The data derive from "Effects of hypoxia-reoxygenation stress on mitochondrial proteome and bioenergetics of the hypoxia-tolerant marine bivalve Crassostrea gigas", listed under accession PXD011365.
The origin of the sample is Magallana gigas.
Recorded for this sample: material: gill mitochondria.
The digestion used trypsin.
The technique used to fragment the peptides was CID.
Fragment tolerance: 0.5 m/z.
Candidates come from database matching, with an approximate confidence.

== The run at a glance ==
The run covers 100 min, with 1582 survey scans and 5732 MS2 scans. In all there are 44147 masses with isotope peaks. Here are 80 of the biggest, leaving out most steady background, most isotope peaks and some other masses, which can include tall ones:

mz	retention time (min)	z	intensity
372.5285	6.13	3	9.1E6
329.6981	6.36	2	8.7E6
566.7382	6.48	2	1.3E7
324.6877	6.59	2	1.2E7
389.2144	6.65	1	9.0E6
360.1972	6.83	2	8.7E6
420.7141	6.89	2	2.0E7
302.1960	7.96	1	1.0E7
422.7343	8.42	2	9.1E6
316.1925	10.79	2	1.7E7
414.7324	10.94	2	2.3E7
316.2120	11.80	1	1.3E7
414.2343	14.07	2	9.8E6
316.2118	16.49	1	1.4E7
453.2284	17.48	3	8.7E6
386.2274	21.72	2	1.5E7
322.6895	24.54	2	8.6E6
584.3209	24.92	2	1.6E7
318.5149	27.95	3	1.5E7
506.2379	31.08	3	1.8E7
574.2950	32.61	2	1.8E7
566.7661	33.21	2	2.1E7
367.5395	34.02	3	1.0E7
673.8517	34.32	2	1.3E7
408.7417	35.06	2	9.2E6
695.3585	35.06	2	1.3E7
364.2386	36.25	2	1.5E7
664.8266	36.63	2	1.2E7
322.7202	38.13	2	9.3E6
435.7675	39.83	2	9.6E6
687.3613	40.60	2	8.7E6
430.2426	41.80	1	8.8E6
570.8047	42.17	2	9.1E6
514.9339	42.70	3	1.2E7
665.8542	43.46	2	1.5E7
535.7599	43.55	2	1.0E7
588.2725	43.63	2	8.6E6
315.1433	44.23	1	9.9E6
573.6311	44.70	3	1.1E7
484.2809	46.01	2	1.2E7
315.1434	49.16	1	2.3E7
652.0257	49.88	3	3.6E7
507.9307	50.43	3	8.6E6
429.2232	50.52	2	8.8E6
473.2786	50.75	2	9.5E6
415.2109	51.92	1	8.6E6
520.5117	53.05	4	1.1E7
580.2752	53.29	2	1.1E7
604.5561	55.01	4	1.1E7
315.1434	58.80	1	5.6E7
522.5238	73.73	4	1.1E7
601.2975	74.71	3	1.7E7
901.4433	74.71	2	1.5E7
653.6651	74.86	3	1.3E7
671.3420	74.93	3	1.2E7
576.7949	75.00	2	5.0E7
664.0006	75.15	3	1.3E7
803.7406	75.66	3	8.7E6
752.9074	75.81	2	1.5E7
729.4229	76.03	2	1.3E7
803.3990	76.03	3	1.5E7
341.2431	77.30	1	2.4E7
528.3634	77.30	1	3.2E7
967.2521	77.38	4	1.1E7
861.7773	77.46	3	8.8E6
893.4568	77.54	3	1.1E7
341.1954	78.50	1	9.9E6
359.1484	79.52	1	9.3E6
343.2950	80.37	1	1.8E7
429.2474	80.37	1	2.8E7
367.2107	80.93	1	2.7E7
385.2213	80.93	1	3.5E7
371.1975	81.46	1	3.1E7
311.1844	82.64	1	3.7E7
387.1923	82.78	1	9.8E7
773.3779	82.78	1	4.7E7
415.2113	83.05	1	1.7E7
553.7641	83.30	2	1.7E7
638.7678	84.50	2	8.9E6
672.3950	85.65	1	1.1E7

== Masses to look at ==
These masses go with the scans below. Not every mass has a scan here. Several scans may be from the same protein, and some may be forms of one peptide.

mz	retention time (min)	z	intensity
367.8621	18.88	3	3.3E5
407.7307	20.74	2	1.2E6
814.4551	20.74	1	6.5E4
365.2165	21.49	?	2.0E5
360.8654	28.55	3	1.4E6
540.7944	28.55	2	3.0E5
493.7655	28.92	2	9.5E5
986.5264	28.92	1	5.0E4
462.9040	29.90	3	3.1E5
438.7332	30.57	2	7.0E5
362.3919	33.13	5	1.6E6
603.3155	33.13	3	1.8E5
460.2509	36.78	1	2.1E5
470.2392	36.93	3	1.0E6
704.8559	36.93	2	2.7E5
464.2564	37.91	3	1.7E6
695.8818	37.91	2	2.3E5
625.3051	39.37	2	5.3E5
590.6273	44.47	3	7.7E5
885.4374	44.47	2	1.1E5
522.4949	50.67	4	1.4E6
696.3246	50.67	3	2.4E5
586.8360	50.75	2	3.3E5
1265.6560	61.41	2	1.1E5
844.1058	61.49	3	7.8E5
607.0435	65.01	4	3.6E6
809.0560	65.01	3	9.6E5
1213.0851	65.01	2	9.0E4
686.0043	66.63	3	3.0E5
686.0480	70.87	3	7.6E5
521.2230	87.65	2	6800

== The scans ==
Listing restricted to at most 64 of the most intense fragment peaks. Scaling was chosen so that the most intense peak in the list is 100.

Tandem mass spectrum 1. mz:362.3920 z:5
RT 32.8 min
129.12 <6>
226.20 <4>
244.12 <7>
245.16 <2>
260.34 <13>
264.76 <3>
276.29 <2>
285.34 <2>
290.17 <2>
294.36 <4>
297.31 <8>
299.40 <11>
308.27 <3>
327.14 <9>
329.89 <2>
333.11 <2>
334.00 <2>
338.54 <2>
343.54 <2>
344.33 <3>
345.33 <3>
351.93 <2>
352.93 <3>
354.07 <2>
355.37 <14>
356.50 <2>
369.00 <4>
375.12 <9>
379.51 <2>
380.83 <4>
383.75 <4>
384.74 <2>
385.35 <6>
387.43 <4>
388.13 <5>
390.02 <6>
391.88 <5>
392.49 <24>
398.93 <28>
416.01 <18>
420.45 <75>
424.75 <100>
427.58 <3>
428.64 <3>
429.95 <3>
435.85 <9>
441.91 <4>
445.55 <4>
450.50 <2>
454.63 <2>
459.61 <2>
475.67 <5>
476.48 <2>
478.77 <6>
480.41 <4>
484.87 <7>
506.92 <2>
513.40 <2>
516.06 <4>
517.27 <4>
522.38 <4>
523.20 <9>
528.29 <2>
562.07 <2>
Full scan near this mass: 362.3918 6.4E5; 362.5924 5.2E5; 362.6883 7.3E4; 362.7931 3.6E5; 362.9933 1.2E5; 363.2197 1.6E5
Sequence: IKDEEASKELHFHPK, high, 99%
Fragment matches:
244.12  y2
375.12  y9+++
398.93  y10+++
523.20  y13+++

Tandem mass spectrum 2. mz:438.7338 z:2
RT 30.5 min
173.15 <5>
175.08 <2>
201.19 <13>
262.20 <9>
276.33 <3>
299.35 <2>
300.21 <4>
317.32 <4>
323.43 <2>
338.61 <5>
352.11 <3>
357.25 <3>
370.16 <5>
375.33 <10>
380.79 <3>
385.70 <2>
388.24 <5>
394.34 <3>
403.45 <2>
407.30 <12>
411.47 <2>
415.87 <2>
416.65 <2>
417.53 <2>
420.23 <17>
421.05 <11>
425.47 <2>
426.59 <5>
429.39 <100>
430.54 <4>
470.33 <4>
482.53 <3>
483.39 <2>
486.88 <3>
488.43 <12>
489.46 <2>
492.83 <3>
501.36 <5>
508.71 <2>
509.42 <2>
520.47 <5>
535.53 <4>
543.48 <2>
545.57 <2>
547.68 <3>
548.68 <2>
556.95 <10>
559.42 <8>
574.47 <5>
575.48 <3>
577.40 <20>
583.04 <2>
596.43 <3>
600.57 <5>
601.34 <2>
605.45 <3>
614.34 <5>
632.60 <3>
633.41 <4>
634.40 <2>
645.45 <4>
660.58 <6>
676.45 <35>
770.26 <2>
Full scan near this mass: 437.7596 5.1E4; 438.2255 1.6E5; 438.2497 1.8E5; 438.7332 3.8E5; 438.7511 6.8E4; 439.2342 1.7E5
Sequence: AEVGLMTR, high, 99%
Fragment matches:
173.15  a2
201.19  b2
276.33  y2
300.21  b3
357.25  b4
407.30  y3
429.39  precursor-H2O++
470.33  b5
559.42  y5-H2O
577.40  y5
601.34  b6
676.45  y6

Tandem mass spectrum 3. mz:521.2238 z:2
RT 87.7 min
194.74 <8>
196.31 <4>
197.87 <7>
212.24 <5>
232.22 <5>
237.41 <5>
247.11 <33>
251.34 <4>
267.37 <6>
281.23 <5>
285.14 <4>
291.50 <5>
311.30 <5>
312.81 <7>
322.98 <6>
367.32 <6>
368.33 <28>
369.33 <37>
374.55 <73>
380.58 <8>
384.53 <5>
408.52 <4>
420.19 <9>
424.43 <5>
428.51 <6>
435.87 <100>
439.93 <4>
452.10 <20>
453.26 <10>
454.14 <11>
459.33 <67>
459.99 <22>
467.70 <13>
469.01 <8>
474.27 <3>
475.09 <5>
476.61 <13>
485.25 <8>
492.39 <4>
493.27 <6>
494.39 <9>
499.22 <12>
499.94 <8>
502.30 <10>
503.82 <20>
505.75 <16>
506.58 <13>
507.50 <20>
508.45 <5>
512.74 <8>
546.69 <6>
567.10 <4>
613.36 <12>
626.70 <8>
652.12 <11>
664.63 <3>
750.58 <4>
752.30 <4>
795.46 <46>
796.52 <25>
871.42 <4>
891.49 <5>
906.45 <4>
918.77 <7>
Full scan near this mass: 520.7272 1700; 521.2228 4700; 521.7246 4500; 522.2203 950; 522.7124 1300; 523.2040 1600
Sequence: not identified

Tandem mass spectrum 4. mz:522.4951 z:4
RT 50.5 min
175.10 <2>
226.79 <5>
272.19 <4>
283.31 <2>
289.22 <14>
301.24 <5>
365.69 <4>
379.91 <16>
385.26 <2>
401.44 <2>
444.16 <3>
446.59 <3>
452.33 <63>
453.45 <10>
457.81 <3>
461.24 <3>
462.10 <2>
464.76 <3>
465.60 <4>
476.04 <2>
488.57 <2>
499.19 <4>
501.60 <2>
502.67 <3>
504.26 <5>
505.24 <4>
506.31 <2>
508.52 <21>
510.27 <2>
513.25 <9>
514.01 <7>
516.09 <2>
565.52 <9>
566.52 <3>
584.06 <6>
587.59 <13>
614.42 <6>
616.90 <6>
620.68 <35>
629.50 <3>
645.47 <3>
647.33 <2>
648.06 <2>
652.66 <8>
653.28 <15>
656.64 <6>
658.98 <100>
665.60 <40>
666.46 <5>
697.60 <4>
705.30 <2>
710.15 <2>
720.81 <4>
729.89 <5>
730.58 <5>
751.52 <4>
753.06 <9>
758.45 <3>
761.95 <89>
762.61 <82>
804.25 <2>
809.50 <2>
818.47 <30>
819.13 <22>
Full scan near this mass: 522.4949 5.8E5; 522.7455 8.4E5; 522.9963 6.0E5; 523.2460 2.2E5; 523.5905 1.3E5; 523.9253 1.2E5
Sequence: LDRPFEYDHYGEIYNR, high, 99%
Fragment matches:
175.10  y1
289.22  y2
379.91  b6++
385.26  b3
452.33  y3
453.45  y3 isotope
508.52  b12+++
565.52  y4
566.52  y4 isotope
587.59  b9++
620.68  y14+++
629.50  b5
658.98  y15+++
665.60  y10++
729.89  y11++
751.52  y6
753.06  b12-H2O++
758.45  b6
761.95  b12++
818.47  b13++

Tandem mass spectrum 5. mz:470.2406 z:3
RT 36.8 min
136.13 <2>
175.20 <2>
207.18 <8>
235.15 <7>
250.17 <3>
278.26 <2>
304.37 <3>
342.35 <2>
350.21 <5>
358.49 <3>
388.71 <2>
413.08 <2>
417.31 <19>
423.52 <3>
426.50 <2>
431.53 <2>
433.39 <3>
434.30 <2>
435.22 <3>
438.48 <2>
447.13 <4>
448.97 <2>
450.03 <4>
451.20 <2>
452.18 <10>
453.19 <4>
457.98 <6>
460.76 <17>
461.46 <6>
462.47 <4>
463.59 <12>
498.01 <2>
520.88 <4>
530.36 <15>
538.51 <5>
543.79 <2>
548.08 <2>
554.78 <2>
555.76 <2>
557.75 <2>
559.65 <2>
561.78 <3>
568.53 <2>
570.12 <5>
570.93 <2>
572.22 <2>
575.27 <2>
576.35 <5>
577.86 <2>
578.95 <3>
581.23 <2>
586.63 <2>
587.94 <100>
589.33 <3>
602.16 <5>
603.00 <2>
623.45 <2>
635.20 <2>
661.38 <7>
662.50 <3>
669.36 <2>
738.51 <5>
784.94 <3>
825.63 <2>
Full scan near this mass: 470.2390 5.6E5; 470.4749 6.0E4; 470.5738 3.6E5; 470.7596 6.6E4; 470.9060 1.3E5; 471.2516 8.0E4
Sequence: AYDILGNTKEER, high, 99%
Fragment matches:
136.13  immonium Y
207.18  a2
235.15  b2
304.37  y2
350.21  b3
417.31  y7++
433.39  y3
463.59  b4
530.36  y9++
576.35  b5
587.94  y10++

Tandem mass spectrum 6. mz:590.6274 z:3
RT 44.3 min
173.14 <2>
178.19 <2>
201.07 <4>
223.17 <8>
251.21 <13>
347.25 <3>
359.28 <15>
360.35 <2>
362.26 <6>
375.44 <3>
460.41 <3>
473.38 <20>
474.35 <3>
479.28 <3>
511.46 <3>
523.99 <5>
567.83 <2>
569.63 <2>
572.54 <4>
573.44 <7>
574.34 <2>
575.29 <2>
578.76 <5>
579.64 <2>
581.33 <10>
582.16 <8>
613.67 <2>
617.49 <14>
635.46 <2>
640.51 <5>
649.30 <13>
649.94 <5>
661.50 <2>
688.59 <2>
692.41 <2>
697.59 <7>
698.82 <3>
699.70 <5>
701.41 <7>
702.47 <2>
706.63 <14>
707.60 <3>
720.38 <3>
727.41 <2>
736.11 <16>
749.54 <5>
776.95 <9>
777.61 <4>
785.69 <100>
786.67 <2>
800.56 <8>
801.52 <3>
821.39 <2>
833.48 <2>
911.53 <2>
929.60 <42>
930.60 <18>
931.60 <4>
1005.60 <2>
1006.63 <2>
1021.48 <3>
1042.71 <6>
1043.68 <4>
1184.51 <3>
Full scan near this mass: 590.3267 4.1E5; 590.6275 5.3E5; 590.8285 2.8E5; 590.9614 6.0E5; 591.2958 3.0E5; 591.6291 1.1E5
Sequence: TVVGDKEYEYLNPSR, high, 99%
Fragment matches:
173.14  a2
359.28  y3
360.35  y3 isotope
375.44  y6++
473.38  y4
474.35  y4 isotope
511.46  b9++
649.30  b11++
706.63  b12++
736.11  y12++
749.54  y6
785.69  y13++
1021.48  b9
1184.51  b10

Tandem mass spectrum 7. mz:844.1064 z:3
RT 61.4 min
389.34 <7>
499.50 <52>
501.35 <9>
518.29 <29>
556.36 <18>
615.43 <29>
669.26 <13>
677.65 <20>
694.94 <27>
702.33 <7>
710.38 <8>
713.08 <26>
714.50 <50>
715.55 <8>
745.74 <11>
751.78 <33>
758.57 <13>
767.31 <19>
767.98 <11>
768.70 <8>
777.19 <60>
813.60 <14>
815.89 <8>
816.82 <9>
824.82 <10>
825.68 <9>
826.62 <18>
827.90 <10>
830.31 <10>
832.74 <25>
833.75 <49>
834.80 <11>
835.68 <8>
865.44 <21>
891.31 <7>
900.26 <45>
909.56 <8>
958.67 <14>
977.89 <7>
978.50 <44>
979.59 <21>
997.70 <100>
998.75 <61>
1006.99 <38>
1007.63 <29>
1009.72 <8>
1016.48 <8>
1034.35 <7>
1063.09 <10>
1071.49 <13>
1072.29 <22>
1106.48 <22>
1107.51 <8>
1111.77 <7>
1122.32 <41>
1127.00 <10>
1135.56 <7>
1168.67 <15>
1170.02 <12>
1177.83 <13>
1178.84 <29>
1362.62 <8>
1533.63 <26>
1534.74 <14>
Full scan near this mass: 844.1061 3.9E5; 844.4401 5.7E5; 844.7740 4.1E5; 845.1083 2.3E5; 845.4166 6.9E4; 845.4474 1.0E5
Sequence: FIQEPSYIQAGQGNPSVVNNVLR, high, 99%
Fragment matches:
389.34  b3
499.50  y9++
501.35  y4
518.29  b4
556.36  y10++
615.43  y5 or b5
677.65  y13++
702.33  b6
710.38  b13++
713.08  y14++
714.50  y6
715.55  y6 isotope
758.57  b14-H2O++
767.31  b14++
777.19  y15++
813.60  y7
815.89  b15++
833.75  y16++
865.44  b7
900.26  b17-H2O++ or y8
958.67  y18++ or b18++
978.50  b8
979.59  b8 isotope
997.70  y9
998.75  y9 isotope
1006.99  y19++
1071.49  y20++
1106.48  b9
1107.51  b9 isotope
1111.77  y10
1122.32  b21++
1135.56  y21++
1168.67  y11
1178.84  b22++
1362.62  b12
1533.63  b14
1534.74  b14 isotope

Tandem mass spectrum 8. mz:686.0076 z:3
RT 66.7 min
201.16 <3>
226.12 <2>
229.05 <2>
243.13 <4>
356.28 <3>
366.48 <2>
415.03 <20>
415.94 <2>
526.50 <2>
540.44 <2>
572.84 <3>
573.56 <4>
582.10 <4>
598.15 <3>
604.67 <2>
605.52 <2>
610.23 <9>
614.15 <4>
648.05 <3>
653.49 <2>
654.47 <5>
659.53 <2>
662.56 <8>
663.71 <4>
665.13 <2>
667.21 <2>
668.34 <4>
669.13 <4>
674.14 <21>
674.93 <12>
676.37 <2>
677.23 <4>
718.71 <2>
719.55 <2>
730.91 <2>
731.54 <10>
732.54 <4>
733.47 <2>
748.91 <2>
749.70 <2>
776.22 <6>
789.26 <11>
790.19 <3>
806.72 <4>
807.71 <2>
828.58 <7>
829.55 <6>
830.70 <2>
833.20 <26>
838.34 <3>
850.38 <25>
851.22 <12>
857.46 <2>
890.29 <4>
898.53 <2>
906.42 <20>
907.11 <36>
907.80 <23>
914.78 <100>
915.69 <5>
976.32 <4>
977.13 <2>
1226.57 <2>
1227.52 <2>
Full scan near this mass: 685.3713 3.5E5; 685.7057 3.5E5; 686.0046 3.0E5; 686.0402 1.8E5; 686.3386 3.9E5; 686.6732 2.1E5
Sequence: DLYNNIEDGKYPSWTLK, high, 99%
Fragment matches:
201.16  a2
229.05  b2
243.13  y2-NH3
540.44  y9++
610.23  y15+++
662.56  y11++
731.54  y6
732.54  y6 isotope
833.20  y14++
914.78  y15++

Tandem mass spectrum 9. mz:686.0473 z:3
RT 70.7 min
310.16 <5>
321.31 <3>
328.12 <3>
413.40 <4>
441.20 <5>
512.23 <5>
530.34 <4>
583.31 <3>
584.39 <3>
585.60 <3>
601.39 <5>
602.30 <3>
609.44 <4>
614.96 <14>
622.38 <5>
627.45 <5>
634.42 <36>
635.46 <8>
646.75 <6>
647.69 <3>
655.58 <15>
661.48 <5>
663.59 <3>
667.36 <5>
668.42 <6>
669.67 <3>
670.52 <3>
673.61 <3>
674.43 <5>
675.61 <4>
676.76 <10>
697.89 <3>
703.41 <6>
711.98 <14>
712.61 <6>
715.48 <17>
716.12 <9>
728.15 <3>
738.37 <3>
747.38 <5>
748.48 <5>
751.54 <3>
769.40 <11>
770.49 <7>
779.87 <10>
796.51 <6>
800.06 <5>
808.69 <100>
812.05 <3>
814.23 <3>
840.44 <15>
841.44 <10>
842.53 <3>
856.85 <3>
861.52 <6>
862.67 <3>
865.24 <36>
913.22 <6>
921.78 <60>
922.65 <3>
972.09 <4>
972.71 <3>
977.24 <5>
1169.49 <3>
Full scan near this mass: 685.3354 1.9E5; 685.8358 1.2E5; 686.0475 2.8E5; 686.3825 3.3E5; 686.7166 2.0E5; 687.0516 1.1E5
Sequence: ITLLGEPTEKLNIPGFGEK, high, 99%
Fragment matches:
310.16  b3-H2O
328.12  b3
441.20  b4
614.96  y17+++
627.45  b6
634.42  y6
635.46  y6 isotope
655.58  b12++
711.98  b13++
715.48  y13++
747.38  y7
779.87  y14++ or b15-H2O++
808.69  y15++
861.52  y8
865.24  y16++
921.78  y17++
972.09  y18++

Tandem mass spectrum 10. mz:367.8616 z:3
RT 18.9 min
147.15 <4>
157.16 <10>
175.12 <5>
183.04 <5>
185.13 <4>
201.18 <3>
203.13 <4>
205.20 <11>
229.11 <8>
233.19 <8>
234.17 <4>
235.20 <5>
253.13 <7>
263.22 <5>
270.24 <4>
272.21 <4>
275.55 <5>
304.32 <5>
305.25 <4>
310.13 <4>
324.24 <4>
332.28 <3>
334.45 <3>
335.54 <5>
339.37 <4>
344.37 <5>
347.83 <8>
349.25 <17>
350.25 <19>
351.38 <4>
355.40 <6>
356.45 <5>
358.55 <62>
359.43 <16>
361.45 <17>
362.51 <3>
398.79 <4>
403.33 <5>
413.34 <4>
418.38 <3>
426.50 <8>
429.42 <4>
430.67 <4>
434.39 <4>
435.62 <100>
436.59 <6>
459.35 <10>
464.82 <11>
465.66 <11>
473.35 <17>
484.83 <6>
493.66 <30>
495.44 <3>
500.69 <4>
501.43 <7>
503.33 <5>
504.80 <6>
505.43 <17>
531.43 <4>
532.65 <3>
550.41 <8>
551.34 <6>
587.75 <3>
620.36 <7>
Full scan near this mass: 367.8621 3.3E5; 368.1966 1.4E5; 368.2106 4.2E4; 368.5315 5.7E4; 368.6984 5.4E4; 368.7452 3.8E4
Sequence: unknown

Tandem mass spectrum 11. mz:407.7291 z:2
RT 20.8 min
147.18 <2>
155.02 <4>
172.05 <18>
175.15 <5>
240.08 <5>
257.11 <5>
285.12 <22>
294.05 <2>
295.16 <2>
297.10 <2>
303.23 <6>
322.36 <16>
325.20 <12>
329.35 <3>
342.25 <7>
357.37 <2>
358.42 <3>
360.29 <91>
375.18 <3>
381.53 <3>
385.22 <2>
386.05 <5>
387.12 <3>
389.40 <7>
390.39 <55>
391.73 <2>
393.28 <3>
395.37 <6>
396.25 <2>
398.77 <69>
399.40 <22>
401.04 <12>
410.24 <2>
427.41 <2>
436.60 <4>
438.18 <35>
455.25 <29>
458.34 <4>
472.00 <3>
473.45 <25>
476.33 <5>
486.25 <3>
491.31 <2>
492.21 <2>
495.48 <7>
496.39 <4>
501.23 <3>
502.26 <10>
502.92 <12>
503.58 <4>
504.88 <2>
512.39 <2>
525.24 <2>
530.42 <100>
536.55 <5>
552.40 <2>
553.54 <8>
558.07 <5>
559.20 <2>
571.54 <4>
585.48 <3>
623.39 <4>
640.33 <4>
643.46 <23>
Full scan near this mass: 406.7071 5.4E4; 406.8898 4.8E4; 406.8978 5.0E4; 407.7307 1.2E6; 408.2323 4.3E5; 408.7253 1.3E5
Sequence: GNLGLGQR, high, 99%
Fragment matches:
155.02  b2-NH3
172.05  b2
175.15  y1
285.12  b3
303.23  y2
322.36  y6++
325.20  b4-NH3
360.29  y3
398.77  precursor-H2O++
455.25  b5
473.45  y4
530.42  y5
623.39  b7-NH3
640.33  b7
643.46  y6

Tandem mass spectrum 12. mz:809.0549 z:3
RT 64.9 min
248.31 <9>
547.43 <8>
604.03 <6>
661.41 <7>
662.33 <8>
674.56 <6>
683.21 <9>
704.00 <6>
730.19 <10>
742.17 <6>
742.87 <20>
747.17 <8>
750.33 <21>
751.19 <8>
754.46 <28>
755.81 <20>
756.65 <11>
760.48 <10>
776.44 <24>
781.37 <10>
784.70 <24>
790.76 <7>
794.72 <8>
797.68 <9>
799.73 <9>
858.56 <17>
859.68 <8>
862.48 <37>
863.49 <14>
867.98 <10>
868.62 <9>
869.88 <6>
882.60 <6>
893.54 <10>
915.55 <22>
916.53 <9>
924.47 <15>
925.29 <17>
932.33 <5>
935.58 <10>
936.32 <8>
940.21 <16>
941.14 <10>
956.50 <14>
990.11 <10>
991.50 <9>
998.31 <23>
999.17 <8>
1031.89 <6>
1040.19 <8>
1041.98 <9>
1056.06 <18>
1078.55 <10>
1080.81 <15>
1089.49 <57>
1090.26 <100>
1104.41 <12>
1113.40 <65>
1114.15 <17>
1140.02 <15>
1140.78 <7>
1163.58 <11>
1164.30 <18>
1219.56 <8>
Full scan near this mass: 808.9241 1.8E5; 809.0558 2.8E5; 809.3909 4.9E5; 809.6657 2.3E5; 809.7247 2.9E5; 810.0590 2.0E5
Sequence: VTDDFLEFHDKYGPVDALDTK, high, 99%
Fragment matches:
248.31  y2
547.43  y5
604.03  y11++
661.41  y12++
662.33  y6
674.56  b11++
730.19  y13++
755.81  b12++
784.70  b13++
858.56  y8
859.68  y8 isotope
867.98  y15++
882.60  b15++
915.55  y9
916.53  y9 isotope
924.47  y16++
940.21  b16++
998.31  y17++
1031.89  b18++
1078.55  y10
1089.49  b19++
1113.40  y19++
1140.02  b20++
1163.58  y20++
1219.56  b10

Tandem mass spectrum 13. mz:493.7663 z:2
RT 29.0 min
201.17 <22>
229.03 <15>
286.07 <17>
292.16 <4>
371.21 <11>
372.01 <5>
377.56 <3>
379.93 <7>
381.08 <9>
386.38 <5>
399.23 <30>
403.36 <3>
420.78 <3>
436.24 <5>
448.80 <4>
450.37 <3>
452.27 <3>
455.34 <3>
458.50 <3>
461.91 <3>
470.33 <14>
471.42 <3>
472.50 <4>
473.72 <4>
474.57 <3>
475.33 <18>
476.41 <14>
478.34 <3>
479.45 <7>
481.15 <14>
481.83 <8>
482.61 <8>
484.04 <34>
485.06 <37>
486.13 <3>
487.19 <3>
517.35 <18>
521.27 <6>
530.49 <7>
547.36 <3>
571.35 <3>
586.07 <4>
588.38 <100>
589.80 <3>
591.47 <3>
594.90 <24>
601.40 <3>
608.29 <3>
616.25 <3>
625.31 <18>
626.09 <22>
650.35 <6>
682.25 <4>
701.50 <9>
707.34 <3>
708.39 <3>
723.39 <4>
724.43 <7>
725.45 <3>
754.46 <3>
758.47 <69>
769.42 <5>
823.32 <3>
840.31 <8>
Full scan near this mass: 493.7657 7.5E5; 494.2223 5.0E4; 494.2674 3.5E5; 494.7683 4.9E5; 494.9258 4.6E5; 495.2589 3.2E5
Sequence: DLGLANNAAK, high, 99%
Fragment matches:
201.17  a2 or y2-NH3
229.03  b2
286.07  b3
371.21  a4
381.08  b4-H2O
399.23  b4
403.36  y4
452.27  b5-H2O
470.33  b5
471.42  b5 isotope
485.06  precursor-H2O++
517.35  y5
571.35  y6-NH3
588.38  y6
701.50  y7
758.47  y8
769.42  b8
840.31  b9

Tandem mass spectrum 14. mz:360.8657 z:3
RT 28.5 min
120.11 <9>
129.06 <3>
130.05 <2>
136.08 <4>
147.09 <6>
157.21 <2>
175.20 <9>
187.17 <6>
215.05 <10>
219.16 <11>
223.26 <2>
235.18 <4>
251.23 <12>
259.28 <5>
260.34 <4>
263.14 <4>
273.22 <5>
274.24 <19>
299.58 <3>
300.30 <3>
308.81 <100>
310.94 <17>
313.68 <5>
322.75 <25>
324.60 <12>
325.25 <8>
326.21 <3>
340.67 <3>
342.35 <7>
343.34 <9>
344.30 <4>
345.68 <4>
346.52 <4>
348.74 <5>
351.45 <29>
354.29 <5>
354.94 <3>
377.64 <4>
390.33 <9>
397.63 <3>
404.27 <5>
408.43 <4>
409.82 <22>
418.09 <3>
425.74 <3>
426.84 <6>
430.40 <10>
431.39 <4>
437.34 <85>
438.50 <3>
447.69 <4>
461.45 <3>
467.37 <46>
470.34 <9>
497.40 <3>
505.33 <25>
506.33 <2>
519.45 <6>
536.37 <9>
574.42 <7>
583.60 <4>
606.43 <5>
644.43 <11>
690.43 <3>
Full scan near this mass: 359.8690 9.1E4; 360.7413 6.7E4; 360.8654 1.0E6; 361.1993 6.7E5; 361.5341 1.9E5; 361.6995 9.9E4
Sequence: FDKGPVYVR, high, 99%
Fragment matches:
120.11  immonium F
136.08  immonium Y
157.21  y1-H2O
175.20  y1
219.16  y3++
235.18  a2
263.14  b2
274.24  y2
322.75  b6++
404.27  b7++
409.82  y7++
437.34  y3
438.50  y3 isotope
467.37  y8++
536.37  y4
644.43  b6
690.43  y6

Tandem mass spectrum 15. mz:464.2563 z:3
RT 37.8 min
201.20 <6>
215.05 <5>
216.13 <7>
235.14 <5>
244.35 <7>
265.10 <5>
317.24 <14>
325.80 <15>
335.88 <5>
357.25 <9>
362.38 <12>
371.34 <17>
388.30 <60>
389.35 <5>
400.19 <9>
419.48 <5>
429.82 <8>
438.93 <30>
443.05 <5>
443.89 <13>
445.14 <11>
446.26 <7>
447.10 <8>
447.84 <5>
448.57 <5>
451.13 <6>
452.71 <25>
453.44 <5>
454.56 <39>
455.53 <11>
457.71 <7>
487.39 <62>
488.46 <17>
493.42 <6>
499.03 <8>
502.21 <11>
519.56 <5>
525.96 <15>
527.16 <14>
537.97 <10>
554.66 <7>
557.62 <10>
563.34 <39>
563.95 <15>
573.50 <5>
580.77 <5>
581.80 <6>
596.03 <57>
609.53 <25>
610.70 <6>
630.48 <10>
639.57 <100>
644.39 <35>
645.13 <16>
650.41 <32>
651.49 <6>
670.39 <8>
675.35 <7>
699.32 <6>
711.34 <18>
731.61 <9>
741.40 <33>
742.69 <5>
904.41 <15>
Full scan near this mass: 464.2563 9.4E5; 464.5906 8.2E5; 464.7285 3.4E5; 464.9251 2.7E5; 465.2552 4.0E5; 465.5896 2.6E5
Sequence: LSKPEDAYVAIGK, high, 99%
Fragment matches:
201.20  b2
244.35  y5++
317.24  y3
325.80  y6++
335.88  b6++
362.38  b7-H2O++
371.34  b7++
388.30  y4
389.35  y4 isotope
443.89  b8-H2O++
452.71  b8++
487.39  y5
488.46  y5 isotope
502.21  b9++
537.97  b10++
596.03  y11++
630.48  y12-H2O++
639.57  y12++
650.41  y6
651.49  y6 isotope
670.39  b6
741.40  b7
904.41  b8

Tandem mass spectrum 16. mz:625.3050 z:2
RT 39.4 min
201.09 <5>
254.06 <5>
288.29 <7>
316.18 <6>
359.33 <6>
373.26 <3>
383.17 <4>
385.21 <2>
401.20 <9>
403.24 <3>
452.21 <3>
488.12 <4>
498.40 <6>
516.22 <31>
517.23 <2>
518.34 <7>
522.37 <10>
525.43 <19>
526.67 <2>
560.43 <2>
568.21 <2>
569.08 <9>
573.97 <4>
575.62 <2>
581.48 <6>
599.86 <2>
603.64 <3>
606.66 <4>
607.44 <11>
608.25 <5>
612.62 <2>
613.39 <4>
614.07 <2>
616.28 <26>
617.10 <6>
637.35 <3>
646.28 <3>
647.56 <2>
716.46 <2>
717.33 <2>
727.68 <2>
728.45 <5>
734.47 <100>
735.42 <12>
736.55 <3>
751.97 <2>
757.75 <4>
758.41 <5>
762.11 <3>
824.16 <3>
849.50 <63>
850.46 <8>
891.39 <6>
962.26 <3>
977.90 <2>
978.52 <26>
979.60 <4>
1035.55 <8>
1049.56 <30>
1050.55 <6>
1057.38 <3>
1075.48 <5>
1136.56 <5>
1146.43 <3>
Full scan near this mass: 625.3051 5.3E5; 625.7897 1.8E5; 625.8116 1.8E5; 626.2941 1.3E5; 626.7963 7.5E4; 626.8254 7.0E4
Sequence: LSAEDPDYAIR, high, 99%
Fragment matches:
201.09  b2
288.29  y2
359.33  y3
373.26  a4
383.17  b4-H2O
401.20  b4
516.22  b5
517.23  b5 isotope
522.37  y4
525.43  y9++
569.08  y10++
613.39  b6
616.28  precursor-H2O++
637.35  y5
716.46  y6-H2O
728.45  b7
734.47  y6
735.42  y6 isotope
849.50  y7
850.46  y7 isotope
891.39  b8
978.52  y8
979.60  y8 isotope
1049.56  y9
1050.55  y9 isotope
1075.48  b10
1136.56  y10

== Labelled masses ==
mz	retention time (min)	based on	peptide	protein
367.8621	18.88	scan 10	unknown	-
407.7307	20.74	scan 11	GNLGLGQR	G8 domain-containing protein (A0A8W8NM56)
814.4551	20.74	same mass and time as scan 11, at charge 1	GNLGLGQR	G8 domain-containing protein (A0A8W8NM56)
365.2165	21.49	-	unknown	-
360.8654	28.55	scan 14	FDKGPVYVR	G8 domain-containing protein (A0A8W8NM56)
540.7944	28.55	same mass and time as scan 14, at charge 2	FDKGPVYVR	G8 domain-containing protein (A0A8W8NM56)
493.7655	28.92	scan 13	DLGLANNAAK	3-hydroxyisobutyrate dehydrogenase (A0A8W8NEE1)
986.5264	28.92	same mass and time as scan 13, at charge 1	DLGLANNAAK	3-hydroxyisobutyrate dehydrogenase (A0A8W8NEE1)
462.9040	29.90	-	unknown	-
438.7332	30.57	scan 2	AEVGLMTR	G8 domain-containing protein (A0A8W8NM56)
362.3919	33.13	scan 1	IKDEEASKELHFHPK	Pyruvate carboxylase (A0A8W8HSZ2)
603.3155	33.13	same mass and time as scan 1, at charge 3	IKDEEASKELHFHPK	Pyruvate carboxylase (A0A8W8HSZ2)
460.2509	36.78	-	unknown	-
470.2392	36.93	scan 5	AYDILGNTKEER	Protein kinase domain-containing protein (A0A8W8MGK9)
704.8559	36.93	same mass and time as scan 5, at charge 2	AYDILGNTKEER	Protein kinase domain-containing protein (A0A8W8MGK9)
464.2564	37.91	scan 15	LSKPEDAYVAIGK	G8 domain-containing protein (A0A8W8NM56)
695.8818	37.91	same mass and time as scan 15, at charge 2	LSKPEDAYVAIGK	G8 domain-containing protein (A0A8W8NM56)
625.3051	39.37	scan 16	LSAEDPDYAIR	Catalase (K1QTD6)
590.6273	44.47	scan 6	TVVGDKEYEYLNPSR	Protein kinase domain-containing protein (A0A8W8MGK9)
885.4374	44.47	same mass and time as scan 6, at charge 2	TVVGDKEYEYLNPSR	Protein kinase domain-containing protein (A0A8W8MGK9)
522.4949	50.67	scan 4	LDRPFEYDHYGEIYNR	G8 domain-containing protein (A0A8W8NM56)
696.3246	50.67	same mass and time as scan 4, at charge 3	LDRPFEYDHYGEIYNR	G8 domain-containing protein (A0A8W8NM56)
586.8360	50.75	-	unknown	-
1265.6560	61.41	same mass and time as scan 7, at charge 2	FIQEPSYIQAGQGNPSVVNNVLR	G8 domain-containing protein (A0A8W8NM56)
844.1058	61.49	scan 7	FIQEPSYIQAGQGNPSVVNNVLR	G8 domain-containing protein (A0A8W8NM56)
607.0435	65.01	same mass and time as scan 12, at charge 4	VTDDFLEFHDKYGPVDALDTK	Pyruvate carboxylase (A0A8W8HSZ2)
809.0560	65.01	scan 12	VTDDFLEFHDKYGPVDALDTK	Pyruvate carboxylase (A0A8W8HSZ2)
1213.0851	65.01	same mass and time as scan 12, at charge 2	VTDDFLEFHDKYGPVDALDTK	Pyruvate carboxylase (A0A8W8HSZ2)
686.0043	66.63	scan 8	DLYNNIEDGKYPSWTLK	Catalase (K1QTD6)
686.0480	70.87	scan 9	ITLLGEPTEKLNIPGFGEK	G8 domain-containing protein (A0A8W8NM56)
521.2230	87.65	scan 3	unknown	-

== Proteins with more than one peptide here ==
- Scans 1 and 12: 2 peptides of Pyruvate carboxylase (A0A8W8HSZ2, Magallana gigas). These scans cover residues 1056-1076 and 1129-1143 of its 1220 residues.
- Scans 2, 4, 7, 9, 11, 14 and 15: 7 peptides of G8 domain-containing protein (A0A8W8NM56, Magallana gigas). These scans cover residues 107-125, 269-281, 393-408, 413-420, 538-545, 755-763 and 1037-1059 of its 1079 residues.
- Scans 5 and 6: 2 peptides of Protein kinase domain-containing protein (A0A8W8MGK9, Magallana gigas). These scans cover residues 421-432 and 490-504 of its 1068 residues.
- Scans 8 and 16: 2 peptides of Catalase (CGI_10016257, K1QTD6, Magallana gigas). These scans cover residues 250-277 of its 414 residues.